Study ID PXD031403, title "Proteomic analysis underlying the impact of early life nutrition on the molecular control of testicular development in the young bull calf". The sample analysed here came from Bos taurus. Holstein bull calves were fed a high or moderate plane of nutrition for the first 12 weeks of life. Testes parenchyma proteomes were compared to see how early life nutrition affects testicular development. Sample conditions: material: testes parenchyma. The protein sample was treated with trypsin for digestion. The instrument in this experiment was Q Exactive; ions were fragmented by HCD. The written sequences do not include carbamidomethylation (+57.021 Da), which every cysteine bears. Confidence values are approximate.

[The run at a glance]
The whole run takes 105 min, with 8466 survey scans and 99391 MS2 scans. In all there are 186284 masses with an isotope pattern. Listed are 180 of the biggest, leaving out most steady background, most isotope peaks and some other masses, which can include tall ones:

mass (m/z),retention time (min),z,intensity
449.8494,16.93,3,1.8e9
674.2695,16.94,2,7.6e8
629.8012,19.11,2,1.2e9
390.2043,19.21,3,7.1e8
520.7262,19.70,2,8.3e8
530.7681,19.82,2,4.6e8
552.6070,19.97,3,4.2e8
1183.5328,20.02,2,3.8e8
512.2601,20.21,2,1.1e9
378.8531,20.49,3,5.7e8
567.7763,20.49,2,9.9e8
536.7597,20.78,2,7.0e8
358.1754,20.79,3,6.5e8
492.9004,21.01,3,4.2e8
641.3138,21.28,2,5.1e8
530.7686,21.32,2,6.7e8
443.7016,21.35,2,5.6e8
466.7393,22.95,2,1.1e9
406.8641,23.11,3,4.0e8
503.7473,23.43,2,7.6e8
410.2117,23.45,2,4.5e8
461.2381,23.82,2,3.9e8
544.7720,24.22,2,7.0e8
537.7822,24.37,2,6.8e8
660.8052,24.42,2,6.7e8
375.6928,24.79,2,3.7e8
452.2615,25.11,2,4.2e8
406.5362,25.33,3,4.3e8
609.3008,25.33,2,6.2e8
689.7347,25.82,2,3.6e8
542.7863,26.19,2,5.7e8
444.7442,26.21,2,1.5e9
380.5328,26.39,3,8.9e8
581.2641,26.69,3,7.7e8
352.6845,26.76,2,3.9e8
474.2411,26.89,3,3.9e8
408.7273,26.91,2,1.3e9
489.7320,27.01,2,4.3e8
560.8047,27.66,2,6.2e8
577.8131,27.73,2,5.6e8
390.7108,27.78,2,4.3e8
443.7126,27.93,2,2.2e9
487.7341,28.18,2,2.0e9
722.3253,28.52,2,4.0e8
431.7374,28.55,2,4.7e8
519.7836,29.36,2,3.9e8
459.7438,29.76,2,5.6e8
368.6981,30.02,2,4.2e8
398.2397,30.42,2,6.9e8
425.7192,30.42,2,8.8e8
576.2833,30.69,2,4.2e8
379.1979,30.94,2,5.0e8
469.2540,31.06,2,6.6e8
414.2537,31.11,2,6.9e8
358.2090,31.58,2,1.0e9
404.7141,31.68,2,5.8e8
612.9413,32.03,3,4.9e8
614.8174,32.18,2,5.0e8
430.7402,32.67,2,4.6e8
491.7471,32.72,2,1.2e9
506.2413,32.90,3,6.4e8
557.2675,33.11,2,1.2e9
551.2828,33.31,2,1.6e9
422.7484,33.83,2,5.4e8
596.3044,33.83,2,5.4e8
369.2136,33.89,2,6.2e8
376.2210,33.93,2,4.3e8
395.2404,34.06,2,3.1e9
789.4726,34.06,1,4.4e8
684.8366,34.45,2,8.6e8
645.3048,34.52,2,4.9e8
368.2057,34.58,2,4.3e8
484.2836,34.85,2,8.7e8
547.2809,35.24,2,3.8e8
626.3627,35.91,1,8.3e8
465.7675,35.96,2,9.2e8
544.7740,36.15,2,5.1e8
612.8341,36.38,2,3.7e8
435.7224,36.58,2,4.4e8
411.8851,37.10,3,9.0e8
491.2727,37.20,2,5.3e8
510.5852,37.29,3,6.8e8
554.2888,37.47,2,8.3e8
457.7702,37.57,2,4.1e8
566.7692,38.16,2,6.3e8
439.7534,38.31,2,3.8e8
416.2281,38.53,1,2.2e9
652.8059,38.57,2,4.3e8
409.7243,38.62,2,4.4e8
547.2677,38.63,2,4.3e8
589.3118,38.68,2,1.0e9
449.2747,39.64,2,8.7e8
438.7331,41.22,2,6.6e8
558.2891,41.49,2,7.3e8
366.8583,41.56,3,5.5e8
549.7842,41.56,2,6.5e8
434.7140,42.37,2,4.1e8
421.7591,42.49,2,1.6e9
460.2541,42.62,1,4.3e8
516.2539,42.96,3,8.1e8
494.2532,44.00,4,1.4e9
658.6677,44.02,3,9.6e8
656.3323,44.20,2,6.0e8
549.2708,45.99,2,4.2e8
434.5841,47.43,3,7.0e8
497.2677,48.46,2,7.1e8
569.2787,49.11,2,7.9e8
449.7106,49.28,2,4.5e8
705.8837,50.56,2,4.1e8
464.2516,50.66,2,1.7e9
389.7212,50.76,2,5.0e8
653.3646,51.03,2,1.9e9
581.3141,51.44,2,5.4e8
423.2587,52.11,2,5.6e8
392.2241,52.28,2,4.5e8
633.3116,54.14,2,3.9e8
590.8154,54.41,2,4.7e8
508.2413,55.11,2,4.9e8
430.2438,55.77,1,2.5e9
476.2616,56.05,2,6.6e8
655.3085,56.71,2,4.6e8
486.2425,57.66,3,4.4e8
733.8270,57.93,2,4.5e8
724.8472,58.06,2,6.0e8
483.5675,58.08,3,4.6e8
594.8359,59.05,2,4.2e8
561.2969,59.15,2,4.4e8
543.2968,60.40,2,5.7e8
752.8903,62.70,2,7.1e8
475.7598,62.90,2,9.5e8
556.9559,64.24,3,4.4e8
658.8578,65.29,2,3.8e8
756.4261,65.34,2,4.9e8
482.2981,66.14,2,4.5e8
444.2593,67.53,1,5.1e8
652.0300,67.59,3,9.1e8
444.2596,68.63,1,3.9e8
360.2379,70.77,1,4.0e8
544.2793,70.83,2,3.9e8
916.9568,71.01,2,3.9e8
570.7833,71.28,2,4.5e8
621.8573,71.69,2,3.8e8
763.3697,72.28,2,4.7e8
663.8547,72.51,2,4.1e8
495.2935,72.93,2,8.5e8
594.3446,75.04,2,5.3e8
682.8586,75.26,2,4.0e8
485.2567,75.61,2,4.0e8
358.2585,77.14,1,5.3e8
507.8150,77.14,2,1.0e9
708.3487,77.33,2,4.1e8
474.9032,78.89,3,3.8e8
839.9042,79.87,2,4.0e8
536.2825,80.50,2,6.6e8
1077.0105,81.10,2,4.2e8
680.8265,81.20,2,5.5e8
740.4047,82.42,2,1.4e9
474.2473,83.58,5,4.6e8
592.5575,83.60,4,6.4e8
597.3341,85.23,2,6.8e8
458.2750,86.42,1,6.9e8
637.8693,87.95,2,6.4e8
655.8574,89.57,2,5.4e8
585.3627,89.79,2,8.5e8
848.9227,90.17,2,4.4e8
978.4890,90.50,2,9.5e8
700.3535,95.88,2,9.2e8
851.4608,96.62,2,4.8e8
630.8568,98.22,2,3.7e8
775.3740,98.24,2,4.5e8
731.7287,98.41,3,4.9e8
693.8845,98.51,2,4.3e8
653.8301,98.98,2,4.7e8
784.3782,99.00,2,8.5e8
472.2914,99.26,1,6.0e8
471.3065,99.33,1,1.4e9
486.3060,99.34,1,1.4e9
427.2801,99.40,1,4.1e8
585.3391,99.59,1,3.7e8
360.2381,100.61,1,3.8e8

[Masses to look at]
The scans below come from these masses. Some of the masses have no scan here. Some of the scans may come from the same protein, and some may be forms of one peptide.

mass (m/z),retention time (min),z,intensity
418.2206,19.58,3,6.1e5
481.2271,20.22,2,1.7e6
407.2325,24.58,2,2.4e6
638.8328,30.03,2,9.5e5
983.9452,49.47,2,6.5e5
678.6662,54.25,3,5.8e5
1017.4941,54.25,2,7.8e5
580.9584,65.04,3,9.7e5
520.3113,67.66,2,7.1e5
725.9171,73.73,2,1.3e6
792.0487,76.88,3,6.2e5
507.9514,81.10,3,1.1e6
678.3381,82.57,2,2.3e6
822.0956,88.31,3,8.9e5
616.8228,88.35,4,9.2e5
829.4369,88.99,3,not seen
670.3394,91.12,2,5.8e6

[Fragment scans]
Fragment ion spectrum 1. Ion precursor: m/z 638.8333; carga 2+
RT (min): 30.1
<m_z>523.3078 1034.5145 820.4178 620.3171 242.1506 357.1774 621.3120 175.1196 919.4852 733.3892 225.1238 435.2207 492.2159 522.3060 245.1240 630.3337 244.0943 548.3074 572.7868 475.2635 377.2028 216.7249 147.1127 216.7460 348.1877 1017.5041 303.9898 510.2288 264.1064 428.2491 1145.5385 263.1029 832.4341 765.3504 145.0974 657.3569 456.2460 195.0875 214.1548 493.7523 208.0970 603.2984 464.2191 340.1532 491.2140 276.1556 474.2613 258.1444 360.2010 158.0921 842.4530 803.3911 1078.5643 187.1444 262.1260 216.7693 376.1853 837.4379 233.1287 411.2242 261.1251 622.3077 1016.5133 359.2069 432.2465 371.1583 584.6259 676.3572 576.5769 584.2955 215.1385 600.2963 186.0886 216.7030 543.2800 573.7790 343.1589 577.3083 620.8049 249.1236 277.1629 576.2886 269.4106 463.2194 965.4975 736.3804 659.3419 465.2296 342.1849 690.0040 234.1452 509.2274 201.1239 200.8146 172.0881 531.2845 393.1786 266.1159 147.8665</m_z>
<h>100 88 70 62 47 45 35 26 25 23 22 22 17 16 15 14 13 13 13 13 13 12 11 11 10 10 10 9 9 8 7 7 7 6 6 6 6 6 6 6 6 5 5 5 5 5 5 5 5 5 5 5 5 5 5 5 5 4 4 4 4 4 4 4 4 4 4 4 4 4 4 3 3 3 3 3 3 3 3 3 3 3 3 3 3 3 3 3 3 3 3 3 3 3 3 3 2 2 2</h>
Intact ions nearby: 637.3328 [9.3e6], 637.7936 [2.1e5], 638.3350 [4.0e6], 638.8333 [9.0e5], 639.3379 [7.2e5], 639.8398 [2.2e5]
Putative peptide: LQDVSGQLSNSK selected as M+1
P(correct): 99%
Fragment matches:
* 147.1127 = y1
* 158.0921 = GQ-CO internal
* 186.0886 = GQ internal
* 201.1239 = LS internal
* 214.1548 = a2
* 225.1238 = b2-NH3
* 234.1452 = y2
* 242.1506 = b2
* 244.0943 = QD internal
* 340.1532 = b3-NH3
* 343.1589 = QDV internal
* 348.1877 = y3
* 357.1774 = b3
* 428.2491 = a4
* 435.2207 = y4
* 456.2460 = b4
* 543.2800 = b5
* 548.3074 = y5
* 572.7868 = y11-H2O(2+)
* 600.2963 = b6
* 659.3419 = y6-NH3
* 676.3572 = y6
* 733.3892 = y7
* 803.3911 = y8-NH3
* 820.4178 = y8
* 919.4852 = y9
* 1034.5145 = y10
* 1145.5385 = y11-NH3

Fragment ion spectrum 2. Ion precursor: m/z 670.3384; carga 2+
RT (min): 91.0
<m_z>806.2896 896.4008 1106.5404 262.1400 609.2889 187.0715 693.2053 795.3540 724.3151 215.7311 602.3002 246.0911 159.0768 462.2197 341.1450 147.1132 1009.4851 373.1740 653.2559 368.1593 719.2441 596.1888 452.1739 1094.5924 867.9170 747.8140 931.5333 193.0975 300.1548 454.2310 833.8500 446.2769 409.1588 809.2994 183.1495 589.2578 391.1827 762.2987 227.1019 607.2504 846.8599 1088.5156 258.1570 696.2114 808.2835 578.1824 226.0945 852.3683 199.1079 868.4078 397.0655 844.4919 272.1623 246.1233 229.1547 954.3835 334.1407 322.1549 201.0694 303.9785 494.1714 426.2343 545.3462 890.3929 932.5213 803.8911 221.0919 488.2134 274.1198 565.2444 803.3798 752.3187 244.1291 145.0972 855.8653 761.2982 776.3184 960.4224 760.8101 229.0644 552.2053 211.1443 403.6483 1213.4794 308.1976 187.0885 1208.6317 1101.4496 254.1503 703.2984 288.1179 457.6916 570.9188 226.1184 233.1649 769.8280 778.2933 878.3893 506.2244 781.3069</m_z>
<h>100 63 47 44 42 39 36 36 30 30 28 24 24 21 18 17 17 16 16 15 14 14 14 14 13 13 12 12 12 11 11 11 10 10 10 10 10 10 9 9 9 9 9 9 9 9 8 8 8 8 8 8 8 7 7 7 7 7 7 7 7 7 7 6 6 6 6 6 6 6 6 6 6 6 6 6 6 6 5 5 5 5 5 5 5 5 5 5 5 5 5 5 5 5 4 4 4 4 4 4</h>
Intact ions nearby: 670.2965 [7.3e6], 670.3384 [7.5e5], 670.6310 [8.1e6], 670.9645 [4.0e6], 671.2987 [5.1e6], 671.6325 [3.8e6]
Putative peptide: MNYSDAIVWLK
P(correct): 90%
Fragment matches:
* 147.1132 = y1
* 229.0644 = b2-NH3
* 246.0911 = b2
* 409.1588 = b3
* 446.2769 = y3
* 545.3462 = y4
* 844.4919 = y7
* 931.5333 = y8
* 1094.5924 = y9
* 1208.6317 = y10

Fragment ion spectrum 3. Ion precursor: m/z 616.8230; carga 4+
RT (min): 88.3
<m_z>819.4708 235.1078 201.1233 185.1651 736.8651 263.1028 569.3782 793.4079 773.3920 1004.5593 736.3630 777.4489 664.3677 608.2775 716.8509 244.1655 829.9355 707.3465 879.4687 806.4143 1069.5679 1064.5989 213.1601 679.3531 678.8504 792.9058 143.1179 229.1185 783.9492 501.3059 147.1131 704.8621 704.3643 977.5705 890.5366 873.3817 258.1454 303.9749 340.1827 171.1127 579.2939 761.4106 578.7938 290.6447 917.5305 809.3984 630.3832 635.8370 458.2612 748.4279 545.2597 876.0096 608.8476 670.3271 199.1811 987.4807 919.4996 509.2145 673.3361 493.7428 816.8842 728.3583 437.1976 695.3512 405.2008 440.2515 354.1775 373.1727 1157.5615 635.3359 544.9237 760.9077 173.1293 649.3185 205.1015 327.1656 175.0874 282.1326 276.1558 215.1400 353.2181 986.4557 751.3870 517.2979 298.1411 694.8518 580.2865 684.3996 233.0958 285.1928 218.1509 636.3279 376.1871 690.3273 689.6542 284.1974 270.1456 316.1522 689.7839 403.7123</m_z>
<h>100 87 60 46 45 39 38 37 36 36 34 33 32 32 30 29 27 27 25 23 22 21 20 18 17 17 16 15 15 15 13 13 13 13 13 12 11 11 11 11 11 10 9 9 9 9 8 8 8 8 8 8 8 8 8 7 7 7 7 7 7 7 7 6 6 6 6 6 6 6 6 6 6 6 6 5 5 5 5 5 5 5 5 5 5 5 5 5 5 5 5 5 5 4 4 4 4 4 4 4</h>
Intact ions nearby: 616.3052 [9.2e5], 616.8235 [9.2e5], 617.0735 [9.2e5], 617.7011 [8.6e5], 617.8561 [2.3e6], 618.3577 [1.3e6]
Putative peptide: AGHDQVVVLLSDIRDVNVEEEK
P(correct): 90%
Fragment matches:
* 147.1131 = y1
* 258.1454 = y2-H2O
* 276.1558 = y2
* 354.1775 = b7(2+)
* 403.7123 = b8(2+)
* 405.2008 = y3
* 509.2145 = b5
* 580.2865 = a6
* 608.2775 = b6
* 673.3361 = y11(2+)
* 679.3531 = a7
* 690.3273 = b7-NH3
* 707.3465 = b7
* 716.8509 = y12(2+)
* 773.3920 = y13(2+)
* 806.4143 = b8
* 829.9355 = y14(2+)
* 879.4687 = y15(2+)
* 919.4996 = b9

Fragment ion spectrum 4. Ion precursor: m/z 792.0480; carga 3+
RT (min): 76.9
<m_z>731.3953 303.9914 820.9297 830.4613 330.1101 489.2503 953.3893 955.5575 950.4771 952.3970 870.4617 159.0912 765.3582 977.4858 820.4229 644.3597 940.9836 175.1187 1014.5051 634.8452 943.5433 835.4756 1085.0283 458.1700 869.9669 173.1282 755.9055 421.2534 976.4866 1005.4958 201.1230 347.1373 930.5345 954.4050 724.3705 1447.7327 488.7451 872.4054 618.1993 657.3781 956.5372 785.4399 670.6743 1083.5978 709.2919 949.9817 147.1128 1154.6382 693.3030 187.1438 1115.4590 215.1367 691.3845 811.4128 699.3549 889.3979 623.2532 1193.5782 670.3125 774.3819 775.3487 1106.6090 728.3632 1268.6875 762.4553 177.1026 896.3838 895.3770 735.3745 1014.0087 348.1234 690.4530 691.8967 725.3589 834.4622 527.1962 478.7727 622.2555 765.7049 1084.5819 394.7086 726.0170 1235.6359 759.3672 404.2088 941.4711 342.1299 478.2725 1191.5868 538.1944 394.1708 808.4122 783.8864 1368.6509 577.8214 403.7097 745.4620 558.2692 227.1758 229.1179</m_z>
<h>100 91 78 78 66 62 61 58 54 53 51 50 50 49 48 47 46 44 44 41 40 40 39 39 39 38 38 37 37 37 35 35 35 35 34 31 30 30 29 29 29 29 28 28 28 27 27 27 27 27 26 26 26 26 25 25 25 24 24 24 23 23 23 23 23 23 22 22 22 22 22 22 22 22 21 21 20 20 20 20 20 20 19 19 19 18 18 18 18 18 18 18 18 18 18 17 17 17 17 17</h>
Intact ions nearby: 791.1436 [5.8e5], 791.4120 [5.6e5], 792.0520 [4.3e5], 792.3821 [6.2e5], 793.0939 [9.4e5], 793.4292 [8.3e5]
Putative peptide: EAM(+15.99)QCVEELNAQGLQHVFVR
P(correct): 99%
Fragment matches:
* 175.1187 = y1
* 330.1101 = b3-H2O
* 347.1373 = AM(+15.99)Q internal
* 348.1234 = b3
* 421.2534 = y3
* 458.1700 = b4-H2O
* 478.2725 = y8(2+)
* 478.7727 = y8(2+) isotope
* 577.8214 = y10(2+)
* 618.1993 = b5-H2O
* 634.8452 = y11(2+)
* 657.3781 = y5
* 691.3845 = y12(2+)
* 755.9055 = y13(2+)
* 785.4399 = y6
* 811.4128 = y14-H2O(2+)
* 820.4229 = y14(2+)
* 820.9297 = y14(2+) isotope
* 869.9669 = y15(2+)
* 870.4617 = y15(2+) isotope
* 940.9836 = y16-H2O(2+)
* 941.4711 = y16-NH3(2+)
* 949.9817 = y16(2+)
* 950.4771 = y16(2+) isotope
* 955.5575 = y8
* 1005.4958 = y17-NH3(2+)
* 1014.0087 = y17(2+)
* 1014.5051 = y17(2+) isotope
* 1083.5978 = y9
* 1154.6382 = y10
* 1268.6875 = y11

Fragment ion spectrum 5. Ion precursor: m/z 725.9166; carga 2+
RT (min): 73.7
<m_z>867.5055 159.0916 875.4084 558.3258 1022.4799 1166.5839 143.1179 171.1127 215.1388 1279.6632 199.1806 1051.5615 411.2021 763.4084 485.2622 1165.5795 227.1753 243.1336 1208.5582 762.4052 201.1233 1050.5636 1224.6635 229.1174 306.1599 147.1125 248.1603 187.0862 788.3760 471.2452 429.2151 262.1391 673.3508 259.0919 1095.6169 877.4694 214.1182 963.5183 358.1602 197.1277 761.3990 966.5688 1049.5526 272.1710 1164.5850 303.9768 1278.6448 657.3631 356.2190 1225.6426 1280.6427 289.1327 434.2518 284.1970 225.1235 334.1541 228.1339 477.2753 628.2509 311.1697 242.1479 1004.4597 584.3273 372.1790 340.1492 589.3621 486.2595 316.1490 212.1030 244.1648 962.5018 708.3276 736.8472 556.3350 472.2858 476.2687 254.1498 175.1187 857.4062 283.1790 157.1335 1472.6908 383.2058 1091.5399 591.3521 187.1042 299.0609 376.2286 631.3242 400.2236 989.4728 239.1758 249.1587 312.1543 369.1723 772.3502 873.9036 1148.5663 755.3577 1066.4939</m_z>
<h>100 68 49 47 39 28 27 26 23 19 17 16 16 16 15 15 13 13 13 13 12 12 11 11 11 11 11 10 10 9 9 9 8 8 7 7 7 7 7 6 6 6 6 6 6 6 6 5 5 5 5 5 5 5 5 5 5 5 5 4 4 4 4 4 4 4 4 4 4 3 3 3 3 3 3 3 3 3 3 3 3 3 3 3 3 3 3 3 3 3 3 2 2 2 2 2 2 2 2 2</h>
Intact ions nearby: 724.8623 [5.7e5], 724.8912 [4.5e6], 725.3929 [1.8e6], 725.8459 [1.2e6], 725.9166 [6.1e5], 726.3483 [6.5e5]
Putative peptide: LIEEVPLGQSIPR
P(correct): 99%
Fragment matches:
* 175.1187 = y1
* 199.1806 = a2
* 227.1753 = b2
* 272.1710 = y2
* 340.1492 = EEV-H2O internal
* 356.2190 = b3
* 358.1602 = EEV internal
* 372.1790 = IEE internal
* 434.2518 = y8(2+)
* 471.2452 = IEEV internal
* 472.2858 = y4
* 485.2622 = b4
* 556.3350 = a5
* 584.3273 = b5
* 657.3631 = y6
* 867.5055 = y8
* 962.5018 = b9-NH3
* 966.5688 = y9
* 1049.5526 = b10-NH3
* 1095.6169 = y10
* 1224.6635 = y11
Probably co-isolated: ELWFSDDPNVTK (2+), giving y1 147.1125, b2 243.1336, y2 248.1603, b3 429.2151, y5 558.3258, y6 673.3508, y7 788.3760, y8 875.4084, y9 1022.4799, y10 1208.5582

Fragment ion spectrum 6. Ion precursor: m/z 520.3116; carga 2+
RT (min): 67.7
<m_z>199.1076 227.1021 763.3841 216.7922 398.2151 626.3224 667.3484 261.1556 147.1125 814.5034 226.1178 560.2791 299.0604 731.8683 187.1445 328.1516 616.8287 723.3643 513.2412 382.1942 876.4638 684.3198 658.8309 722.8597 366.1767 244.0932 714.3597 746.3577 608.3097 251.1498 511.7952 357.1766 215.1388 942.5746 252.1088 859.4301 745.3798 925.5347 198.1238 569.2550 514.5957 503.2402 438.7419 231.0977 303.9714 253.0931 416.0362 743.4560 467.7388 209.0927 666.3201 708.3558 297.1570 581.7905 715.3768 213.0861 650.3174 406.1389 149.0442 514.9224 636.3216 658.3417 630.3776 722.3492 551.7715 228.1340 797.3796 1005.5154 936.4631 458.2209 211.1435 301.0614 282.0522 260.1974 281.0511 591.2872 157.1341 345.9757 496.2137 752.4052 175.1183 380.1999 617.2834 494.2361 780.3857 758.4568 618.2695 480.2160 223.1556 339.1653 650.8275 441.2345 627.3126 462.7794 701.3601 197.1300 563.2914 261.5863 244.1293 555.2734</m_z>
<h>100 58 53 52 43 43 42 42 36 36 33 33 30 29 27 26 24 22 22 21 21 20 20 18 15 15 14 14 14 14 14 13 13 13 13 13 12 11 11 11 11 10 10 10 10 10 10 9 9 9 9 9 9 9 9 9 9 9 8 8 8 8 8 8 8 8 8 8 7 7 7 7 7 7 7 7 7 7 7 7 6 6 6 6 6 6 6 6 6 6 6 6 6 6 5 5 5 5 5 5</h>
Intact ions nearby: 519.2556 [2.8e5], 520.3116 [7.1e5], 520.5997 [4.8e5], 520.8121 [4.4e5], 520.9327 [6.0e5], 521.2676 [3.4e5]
Putative peptide: PQALEQLLK
P(correct): 99%
Fragment matches:
* 147.1125 = y1
* 198.1238 = a2
* 209.0927 = b2-NH3
* 226.1178 = b2
* 260.1974 = y2
* 297.1570 = b3
* 462.7794 = y8-H2O(2+)
* 511.7952 = parent-NH3(2+)
* 630.3776 = y5
* 650.3174 = b6-NH3
* 667.3484 = b6
* 743.4560 = y6
* 763.3841 = b7-NH3
* 814.5034 = y7
* 925.5347 = y8-NH3
* 942.5746 = y8

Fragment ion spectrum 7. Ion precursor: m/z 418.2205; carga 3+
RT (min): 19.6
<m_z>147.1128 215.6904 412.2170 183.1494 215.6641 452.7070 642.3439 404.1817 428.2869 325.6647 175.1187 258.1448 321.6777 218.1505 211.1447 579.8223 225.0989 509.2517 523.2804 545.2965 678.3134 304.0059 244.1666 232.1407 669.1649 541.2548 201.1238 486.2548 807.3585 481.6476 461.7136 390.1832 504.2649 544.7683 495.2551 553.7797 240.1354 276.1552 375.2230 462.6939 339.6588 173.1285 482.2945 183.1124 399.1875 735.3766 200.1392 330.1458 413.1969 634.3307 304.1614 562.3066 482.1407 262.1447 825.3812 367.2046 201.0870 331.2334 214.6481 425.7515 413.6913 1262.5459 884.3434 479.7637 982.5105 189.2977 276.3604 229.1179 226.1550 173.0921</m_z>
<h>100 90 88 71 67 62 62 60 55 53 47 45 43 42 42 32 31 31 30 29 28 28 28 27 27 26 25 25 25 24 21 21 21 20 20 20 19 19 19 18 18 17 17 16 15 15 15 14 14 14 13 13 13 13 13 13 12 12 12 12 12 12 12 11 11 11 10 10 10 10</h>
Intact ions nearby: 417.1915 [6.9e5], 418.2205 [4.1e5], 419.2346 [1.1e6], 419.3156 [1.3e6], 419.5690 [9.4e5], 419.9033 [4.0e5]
Putative peptide: ECIRHEPLAK
P(correct): 99%
Fragment matches:
* 147.1128 = y1
* 200.1392 = y2-H2O
* 201.1238 = y2-NH3
* 214.6481 = y4(2+)
* 218.1505 = y2
* 331.2334 = y3
* 339.6588 = b5-H2O(2+)
* 404.1817 = b6-H2O(2+)
* 412.2170 = parent-H2O(3+)
* 425.7515 = y7(2+)
* 428.2869 = y4
* 452.7070 = b7-H2O(2+)
* 461.7136 = b7(2+)
* 482.2945 = y8(2+)
* 509.2517 = b8-H2O(2+)
* 541.2548 = b4-H2O
* 544.7683 = b9-H2O(2+)
* 553.7797 = b9(2+)
* 562.3066 = y9(2+)
* 678.3134 = b5-H2O
* 807.3585 = b6-H2O
* 825.3812 = b6

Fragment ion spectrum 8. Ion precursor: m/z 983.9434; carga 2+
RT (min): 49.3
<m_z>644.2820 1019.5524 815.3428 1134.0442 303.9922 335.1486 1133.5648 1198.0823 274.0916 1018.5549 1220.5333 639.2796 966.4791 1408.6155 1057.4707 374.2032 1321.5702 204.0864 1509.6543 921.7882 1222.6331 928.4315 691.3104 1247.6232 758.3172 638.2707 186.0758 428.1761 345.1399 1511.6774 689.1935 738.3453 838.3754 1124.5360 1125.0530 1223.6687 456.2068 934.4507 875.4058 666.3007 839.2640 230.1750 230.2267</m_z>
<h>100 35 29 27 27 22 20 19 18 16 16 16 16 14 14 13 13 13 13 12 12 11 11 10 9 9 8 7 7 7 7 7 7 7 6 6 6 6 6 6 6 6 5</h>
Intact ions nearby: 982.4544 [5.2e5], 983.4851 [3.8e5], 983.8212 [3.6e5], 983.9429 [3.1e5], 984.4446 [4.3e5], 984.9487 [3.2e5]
Putative peptide: IDSAATSTYELGNPPDCR
P(correct): 99%
Fragment matches:
* 335.1486 = y2
* 345.1399 = DSAA internal
* 644.2820 = y5
* 758.3172 = y6
* 815.3428 = y7
* 928.4315 = y8
* 1057.4707 = y9
* 1220.5333 = y10
* 1321.5702 = y11
* 1408.6155 = y12
* 1509.6543 = y13

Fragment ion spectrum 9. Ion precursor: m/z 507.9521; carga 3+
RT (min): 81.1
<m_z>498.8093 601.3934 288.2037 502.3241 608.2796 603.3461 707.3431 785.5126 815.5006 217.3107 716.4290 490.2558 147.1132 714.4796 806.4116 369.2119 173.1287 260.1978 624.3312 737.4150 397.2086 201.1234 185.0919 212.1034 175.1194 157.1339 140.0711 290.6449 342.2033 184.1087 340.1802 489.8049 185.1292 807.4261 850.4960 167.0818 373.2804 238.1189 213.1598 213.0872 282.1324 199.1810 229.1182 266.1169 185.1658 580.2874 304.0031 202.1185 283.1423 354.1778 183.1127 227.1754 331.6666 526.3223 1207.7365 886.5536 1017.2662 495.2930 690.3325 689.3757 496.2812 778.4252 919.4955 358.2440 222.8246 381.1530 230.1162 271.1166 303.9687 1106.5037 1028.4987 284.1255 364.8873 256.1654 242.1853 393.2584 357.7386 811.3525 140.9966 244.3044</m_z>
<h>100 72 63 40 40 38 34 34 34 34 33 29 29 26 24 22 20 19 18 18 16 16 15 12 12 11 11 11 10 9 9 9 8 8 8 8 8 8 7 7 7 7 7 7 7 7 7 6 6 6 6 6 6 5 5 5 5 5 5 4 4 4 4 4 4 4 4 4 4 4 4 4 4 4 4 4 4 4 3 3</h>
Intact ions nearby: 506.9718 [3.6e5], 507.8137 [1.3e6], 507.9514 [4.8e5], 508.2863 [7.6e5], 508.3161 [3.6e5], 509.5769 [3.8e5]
Relative to scan 3, this peptide measures about 942.43 Da lighter. Recurring here: scan 3's b6, b7, b7(2+), b8 and b9. Shifted by that mass, divided by the ion's charge: scan 3's y11(2+) to 202.1185 (y3(2+) here).
Putative peptide: AGHDQVVVLLSDIR
P(correct): 99%
Fragment matches:
* 175.1194 = y1
* 202.1185 = y3(2+)
* 288.2037 = y2
* 354.1778 = b7(2+)
* 381.1530 = b4
* 490.2558 = y4
* 498.8093 = y9-NH3(2+)
* 580.2874 = a6
* 603.3461 = y5
* 608.2796 = b6
* 707.3431 = b7
* 716.4290 = y6
* 778.4252 = a8
* 806.4116 = b8
* 815.5006 = y7
* 919.4955 = b9
Probably co-isolated: QTALVELLK (2+), giving y1 147.1132, y2 260.1978, y3 373.2804, y4 502.3241, y5 601.3934, y6 714.4796, y7 785.5126

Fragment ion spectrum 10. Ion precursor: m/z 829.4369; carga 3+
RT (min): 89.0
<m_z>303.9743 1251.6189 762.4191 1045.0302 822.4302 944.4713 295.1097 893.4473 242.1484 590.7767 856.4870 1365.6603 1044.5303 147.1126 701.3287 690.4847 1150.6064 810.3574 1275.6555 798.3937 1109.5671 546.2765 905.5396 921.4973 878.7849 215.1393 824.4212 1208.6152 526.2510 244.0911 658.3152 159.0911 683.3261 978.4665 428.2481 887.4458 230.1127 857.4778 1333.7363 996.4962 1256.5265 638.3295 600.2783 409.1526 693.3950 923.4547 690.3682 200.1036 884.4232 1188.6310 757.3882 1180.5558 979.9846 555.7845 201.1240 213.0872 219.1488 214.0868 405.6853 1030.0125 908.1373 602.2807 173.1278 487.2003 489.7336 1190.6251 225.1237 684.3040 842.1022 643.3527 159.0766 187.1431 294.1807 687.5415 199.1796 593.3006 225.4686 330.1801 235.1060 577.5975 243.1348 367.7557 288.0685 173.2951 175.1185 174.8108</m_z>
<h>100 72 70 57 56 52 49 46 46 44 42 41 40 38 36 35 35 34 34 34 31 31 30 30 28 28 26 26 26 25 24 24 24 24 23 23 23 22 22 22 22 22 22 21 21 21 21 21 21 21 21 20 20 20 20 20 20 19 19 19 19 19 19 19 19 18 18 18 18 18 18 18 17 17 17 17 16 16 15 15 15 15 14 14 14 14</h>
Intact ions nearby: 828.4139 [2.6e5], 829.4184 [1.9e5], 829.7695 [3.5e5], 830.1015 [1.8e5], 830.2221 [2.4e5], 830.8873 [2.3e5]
Putative peptide: GYHEITPPTLVQTQVEGGATLFK
P(correct): 99%
Fragment matches:
* 147.1126 = y1
* 230.1127 = GAT internal
* 244.0911 = EGG internal
* 294.1807 = y2
* 487.2003 = b4
* 489.7336 = b9-H2O(2+)
* 546.2765 = b10-H2O(2+)
* 600.2783 = b5
* 683.3261 = b6-H2O
* 693.3950 = y7
* 701.3287 = b6
* 798.3937 = b7
* 822.4302 = y8
* 824.4212 = b15-NH3(2+)
* 921.4973 = y9
* 978.4665 = b9-H2O
* 996.4962 = b9
* 1109.5671 = b10
* 1150.6064 = y11
* 1190.6251 = b11-H2O
* 1208.6152 = b11
Probably co-isolated: FM(+15.99)NPFNMPNLYQK (2+), giving b2 295.1097, b3 409.1526, y6 762.4191, y10 1251.6189, y11 1365.6603

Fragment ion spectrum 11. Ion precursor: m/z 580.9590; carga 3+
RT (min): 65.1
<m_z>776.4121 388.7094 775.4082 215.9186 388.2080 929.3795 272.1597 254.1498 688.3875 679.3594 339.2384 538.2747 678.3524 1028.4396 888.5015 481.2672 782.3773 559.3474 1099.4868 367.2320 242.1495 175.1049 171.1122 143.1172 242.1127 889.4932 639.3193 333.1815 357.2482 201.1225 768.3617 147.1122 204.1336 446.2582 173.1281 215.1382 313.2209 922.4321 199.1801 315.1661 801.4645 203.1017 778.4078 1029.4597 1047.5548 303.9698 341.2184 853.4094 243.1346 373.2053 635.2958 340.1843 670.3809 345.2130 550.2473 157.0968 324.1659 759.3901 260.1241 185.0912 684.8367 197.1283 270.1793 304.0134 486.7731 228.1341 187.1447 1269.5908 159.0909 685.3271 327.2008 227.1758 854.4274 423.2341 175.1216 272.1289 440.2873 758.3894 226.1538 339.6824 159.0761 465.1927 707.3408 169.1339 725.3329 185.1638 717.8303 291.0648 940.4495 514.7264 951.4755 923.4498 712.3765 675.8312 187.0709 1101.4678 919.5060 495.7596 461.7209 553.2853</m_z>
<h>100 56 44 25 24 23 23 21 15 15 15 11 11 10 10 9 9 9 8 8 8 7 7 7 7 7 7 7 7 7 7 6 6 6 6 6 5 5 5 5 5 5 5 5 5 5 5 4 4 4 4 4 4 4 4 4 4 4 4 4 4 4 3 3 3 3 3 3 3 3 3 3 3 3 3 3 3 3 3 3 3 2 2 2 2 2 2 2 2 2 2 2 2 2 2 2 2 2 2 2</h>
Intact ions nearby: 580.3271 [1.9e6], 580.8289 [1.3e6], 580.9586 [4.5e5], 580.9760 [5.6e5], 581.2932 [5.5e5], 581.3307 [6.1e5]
Putative peptide: none found

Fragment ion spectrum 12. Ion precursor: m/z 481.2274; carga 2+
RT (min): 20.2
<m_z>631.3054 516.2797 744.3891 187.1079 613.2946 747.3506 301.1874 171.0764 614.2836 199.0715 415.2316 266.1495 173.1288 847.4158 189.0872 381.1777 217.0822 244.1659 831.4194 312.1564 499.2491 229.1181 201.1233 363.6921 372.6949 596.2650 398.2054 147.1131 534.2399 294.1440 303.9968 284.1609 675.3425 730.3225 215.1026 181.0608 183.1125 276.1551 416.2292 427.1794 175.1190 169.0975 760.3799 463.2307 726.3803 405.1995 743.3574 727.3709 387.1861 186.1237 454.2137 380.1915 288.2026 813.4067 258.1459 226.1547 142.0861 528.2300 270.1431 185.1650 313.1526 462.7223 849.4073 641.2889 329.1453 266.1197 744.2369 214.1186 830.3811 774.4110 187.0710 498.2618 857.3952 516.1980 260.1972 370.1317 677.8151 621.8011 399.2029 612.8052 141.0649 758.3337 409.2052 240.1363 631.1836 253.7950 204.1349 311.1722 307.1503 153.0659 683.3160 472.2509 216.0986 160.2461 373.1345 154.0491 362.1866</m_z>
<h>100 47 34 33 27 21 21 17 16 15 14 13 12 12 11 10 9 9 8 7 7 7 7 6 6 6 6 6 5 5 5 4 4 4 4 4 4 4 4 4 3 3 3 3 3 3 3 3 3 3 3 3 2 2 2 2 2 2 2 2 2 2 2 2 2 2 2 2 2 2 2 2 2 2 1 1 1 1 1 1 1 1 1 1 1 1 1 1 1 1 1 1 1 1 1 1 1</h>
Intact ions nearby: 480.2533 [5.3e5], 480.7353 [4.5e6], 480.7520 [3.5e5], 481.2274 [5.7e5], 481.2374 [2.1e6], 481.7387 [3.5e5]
Relative to scan 3, this peptide measures about 1502.82 Da lighter. The peaks in common include scan 3's y1, y2 and y3.
Putative peptide: DVNVEEEK
P(correct): 90%
Fragment matches:
* 147.1131 = y1
* 187.1079 = a2
* 215.1026 = b2
* 258.1459 = y2-H2O
* 276.1551 = y2
* 329.1453 = b3
* 387.1861 = y3-H2O
* 405.1995 = y3
* 534.2399 = y4
* 730.3225 = y6-NH3
* 747.3506 = y6
Probably co-isolated: ESLDTNGPK (2+), giving b2 217.0822, y2 244.1659, y3 301.1874, y4 415.2316, y5 516.2797, y6 631.3054, y7 744.3891, y8 831.4194

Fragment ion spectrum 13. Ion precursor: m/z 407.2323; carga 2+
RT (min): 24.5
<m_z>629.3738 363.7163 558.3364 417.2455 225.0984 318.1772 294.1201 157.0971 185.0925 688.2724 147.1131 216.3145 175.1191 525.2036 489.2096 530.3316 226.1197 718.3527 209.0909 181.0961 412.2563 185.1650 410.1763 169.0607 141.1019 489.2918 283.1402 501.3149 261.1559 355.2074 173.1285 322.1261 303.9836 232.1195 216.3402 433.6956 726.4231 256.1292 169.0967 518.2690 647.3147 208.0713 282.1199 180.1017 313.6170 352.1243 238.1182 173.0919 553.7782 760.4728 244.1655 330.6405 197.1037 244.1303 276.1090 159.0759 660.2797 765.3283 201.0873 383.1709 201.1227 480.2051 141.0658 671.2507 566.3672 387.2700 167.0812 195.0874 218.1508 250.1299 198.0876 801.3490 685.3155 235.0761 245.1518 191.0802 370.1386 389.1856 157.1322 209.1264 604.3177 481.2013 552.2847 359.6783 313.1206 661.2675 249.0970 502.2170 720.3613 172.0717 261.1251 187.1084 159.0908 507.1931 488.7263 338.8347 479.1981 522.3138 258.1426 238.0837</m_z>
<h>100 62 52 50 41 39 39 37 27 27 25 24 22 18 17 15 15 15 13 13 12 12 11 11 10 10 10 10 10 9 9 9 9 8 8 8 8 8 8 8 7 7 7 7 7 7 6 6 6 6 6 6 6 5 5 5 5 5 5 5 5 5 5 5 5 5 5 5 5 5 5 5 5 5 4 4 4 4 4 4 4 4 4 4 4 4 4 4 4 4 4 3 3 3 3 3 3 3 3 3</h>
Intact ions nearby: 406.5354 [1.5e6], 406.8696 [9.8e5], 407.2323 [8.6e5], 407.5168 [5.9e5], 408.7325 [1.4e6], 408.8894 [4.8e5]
Putative peptide: SPAGNIVR
P(correct): 99%
Fragment matches:
* 157.0971 = a2
* 167.0812 = b2-H2O
* 175.1191 = y1
* 185.0925 = b2
* 226.1197 = PAG internal
* 238.1182 = b3-H2O
* 256.1292 = b3
* 355.2074 = y7-NH3(2+)
* 363.7163 = y7(2+)
* 387.2700 = y3
* 501.3149 = y4
* 558.3364 = y5
* 629.3738 = y6
* 726.4231 = y7
Probably co-isolated: SHGQDYLVGNK (3+), giving y1 147.1131, b2 225.0984, y2 261.1559, b3 282.1199, y3 318.1772, b4 410.1763, y4 417.2455, b5 525.2036, y5 530.3316, b6 688.2724, b7 801.3490

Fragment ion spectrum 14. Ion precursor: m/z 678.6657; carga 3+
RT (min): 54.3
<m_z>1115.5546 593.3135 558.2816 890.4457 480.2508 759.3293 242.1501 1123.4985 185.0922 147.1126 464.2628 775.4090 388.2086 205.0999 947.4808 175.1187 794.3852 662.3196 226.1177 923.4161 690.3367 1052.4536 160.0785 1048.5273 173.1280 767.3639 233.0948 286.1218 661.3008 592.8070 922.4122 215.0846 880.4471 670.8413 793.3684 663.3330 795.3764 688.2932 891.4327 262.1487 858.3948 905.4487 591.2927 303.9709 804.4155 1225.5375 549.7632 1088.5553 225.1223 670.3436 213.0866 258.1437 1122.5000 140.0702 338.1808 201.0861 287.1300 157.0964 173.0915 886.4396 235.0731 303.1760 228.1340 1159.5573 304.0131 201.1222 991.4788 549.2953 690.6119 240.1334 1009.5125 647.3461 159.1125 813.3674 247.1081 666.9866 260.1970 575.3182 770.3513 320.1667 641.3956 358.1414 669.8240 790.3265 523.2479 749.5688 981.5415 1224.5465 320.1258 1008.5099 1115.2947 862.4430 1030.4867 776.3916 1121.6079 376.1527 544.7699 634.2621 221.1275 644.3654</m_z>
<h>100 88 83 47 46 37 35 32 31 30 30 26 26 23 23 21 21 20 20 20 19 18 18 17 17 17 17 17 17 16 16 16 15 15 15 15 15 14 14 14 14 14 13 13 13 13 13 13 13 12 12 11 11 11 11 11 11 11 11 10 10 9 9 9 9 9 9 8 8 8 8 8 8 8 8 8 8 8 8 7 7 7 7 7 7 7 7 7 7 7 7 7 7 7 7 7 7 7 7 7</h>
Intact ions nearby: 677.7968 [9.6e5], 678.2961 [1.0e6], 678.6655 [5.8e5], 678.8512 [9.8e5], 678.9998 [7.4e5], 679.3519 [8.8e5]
Putative peptide: SPM(+15.99)VEQAVQTGSLDNLNSK
P(correct): 99%
Fragment matches:
* 147.1126 = y1
* 157.0964 = a2
* 185.0922 = b2
* 240.1334 = GSL-H2O internal
* 258.1437 = GSL internal
* 358.1414 = M(+15.99)VE-H2O internal
* 376.1527 = M(+15.99)VE internal
* 558.2816 = y5-NH3
* 575.3182 = y5
* 688.2932 = b6
* 690.3367 = y6
* 759.3293 = b7
* 858.3948 = b8
* 890.4457 = y8
* 947.4808 = y9
* 1048.5273 = y10
* 1159.5573 = y11-NH3

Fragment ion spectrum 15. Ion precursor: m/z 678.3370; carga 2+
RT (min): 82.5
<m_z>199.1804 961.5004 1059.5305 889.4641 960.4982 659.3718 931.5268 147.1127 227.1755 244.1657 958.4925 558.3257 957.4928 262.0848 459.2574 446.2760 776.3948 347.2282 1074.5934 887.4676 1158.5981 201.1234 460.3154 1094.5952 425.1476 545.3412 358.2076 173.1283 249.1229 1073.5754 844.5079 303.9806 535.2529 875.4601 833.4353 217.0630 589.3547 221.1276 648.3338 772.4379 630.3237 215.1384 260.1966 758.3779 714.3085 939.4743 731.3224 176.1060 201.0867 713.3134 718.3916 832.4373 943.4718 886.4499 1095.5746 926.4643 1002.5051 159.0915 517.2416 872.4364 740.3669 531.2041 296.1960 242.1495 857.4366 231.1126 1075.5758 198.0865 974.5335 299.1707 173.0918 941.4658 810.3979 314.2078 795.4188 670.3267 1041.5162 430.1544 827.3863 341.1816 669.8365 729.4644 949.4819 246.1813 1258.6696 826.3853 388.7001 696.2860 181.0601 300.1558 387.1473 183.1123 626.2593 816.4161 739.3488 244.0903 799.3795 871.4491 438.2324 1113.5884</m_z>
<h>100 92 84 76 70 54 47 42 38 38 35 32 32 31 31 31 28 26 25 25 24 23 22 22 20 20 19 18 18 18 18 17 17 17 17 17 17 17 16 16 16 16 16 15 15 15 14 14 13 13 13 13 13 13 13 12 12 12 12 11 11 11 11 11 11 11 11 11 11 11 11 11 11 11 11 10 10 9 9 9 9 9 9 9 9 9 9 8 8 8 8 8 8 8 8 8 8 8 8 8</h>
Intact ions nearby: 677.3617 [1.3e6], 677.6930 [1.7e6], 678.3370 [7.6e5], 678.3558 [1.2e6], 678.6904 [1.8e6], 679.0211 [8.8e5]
Relative to scan 2, the neutral mass is about 16.00 Da heavier. The peaks in common include that scan's y1, y3, y4, y8 and y9. Moved by the same mass: that scan's b2 to 262.0848, b3 to 425.1476.
Putative peptide: M(+15.99)NYSDAIVWLK
P(correct): 90%
Fragment matches:
* 147.1127 = y1
* 159.0915 = immonium W
* 198.0865 = b2-CH4SO
* 260.1966 = y2
* 262.0848 = b2
* 425.1476 = b3
* 446.2760 = y3
* 545.3412 = y4
* 729.4644 = y6
* 931.5268 = y8
* 1094.5952 = y9
Probably co-isolated: LISLTDENALAGNEELTVK (3+), giving b2 227.1755, y2 246.1813, b3 314.2078, y3 347.2282, y4 460.3154, y5 589.3547, y7 832.4373, b8 886.4499, y8 889.4641, b9 957.4928, y9 960.4982, y10 1073.5754, y12 1258.6696

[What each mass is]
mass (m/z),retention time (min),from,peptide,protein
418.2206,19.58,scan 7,ECIRHEPLAK,CAB39
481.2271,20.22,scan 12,DVNVEEEK,CYBC1
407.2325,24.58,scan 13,SPAGNIVR,NARS
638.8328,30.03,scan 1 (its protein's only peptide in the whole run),LQDVSGQLSNSK selected as M+1,BRD3 (rests on one peptide)
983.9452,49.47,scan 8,IDSAATSTYELGNPPDCR,ACP1
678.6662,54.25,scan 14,SPM(+15.99)VEQAVQTGSLDNLNSK,LSM14B
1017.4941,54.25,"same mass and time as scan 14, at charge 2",SPM(+15.99)VEQAVQTGSLDNLNSK,LSM14B
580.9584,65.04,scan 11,unassigned,-
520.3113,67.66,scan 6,PQALEQLLK,RNF31
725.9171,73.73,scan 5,LIEEVPLGQSIPR,RNF31
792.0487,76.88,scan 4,EAM(+15.99)QCVEELNAQGLQHVFVR,EIF4G3
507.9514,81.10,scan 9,AGHDQVVVLLSDIR,CYBC1
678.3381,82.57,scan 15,M(+15.99)NYSDAIVWLK,NARS
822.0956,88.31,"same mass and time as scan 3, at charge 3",AGHDQVVVLLSDIRDVNVEEEK,CYBC1
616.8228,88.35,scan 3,AGHDQVVVLLSDIRDVNVEEEK,CYBC1
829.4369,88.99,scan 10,GYHEITPPTLVQTQVEGGATLFK,NARS
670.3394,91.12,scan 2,MNYSDAIVWLK,NARS

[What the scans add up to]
- Scans 2, 10, 13 and 15: 3 peptides of Asparagine--tRNA ligase, cytoplasmic (NARS, Q2KJG3). These scans cover residues 275-297, 379-386 and 402-412 of its 559 residues.
- Scans 3, 9 and 12: 3 peptides of Cytochrome b-245 chaperone 1 (CYBC1, Q3SZM3). These scans cover residues 95-116 of its 187 residues.
- Scans 5 and 6: 2 peptides of E3 ubiquitin-protein ligase RNF31 (RNF31, E1BMK3). These scans cover residues 171-179 and 1054-1066 of its 1069 residues.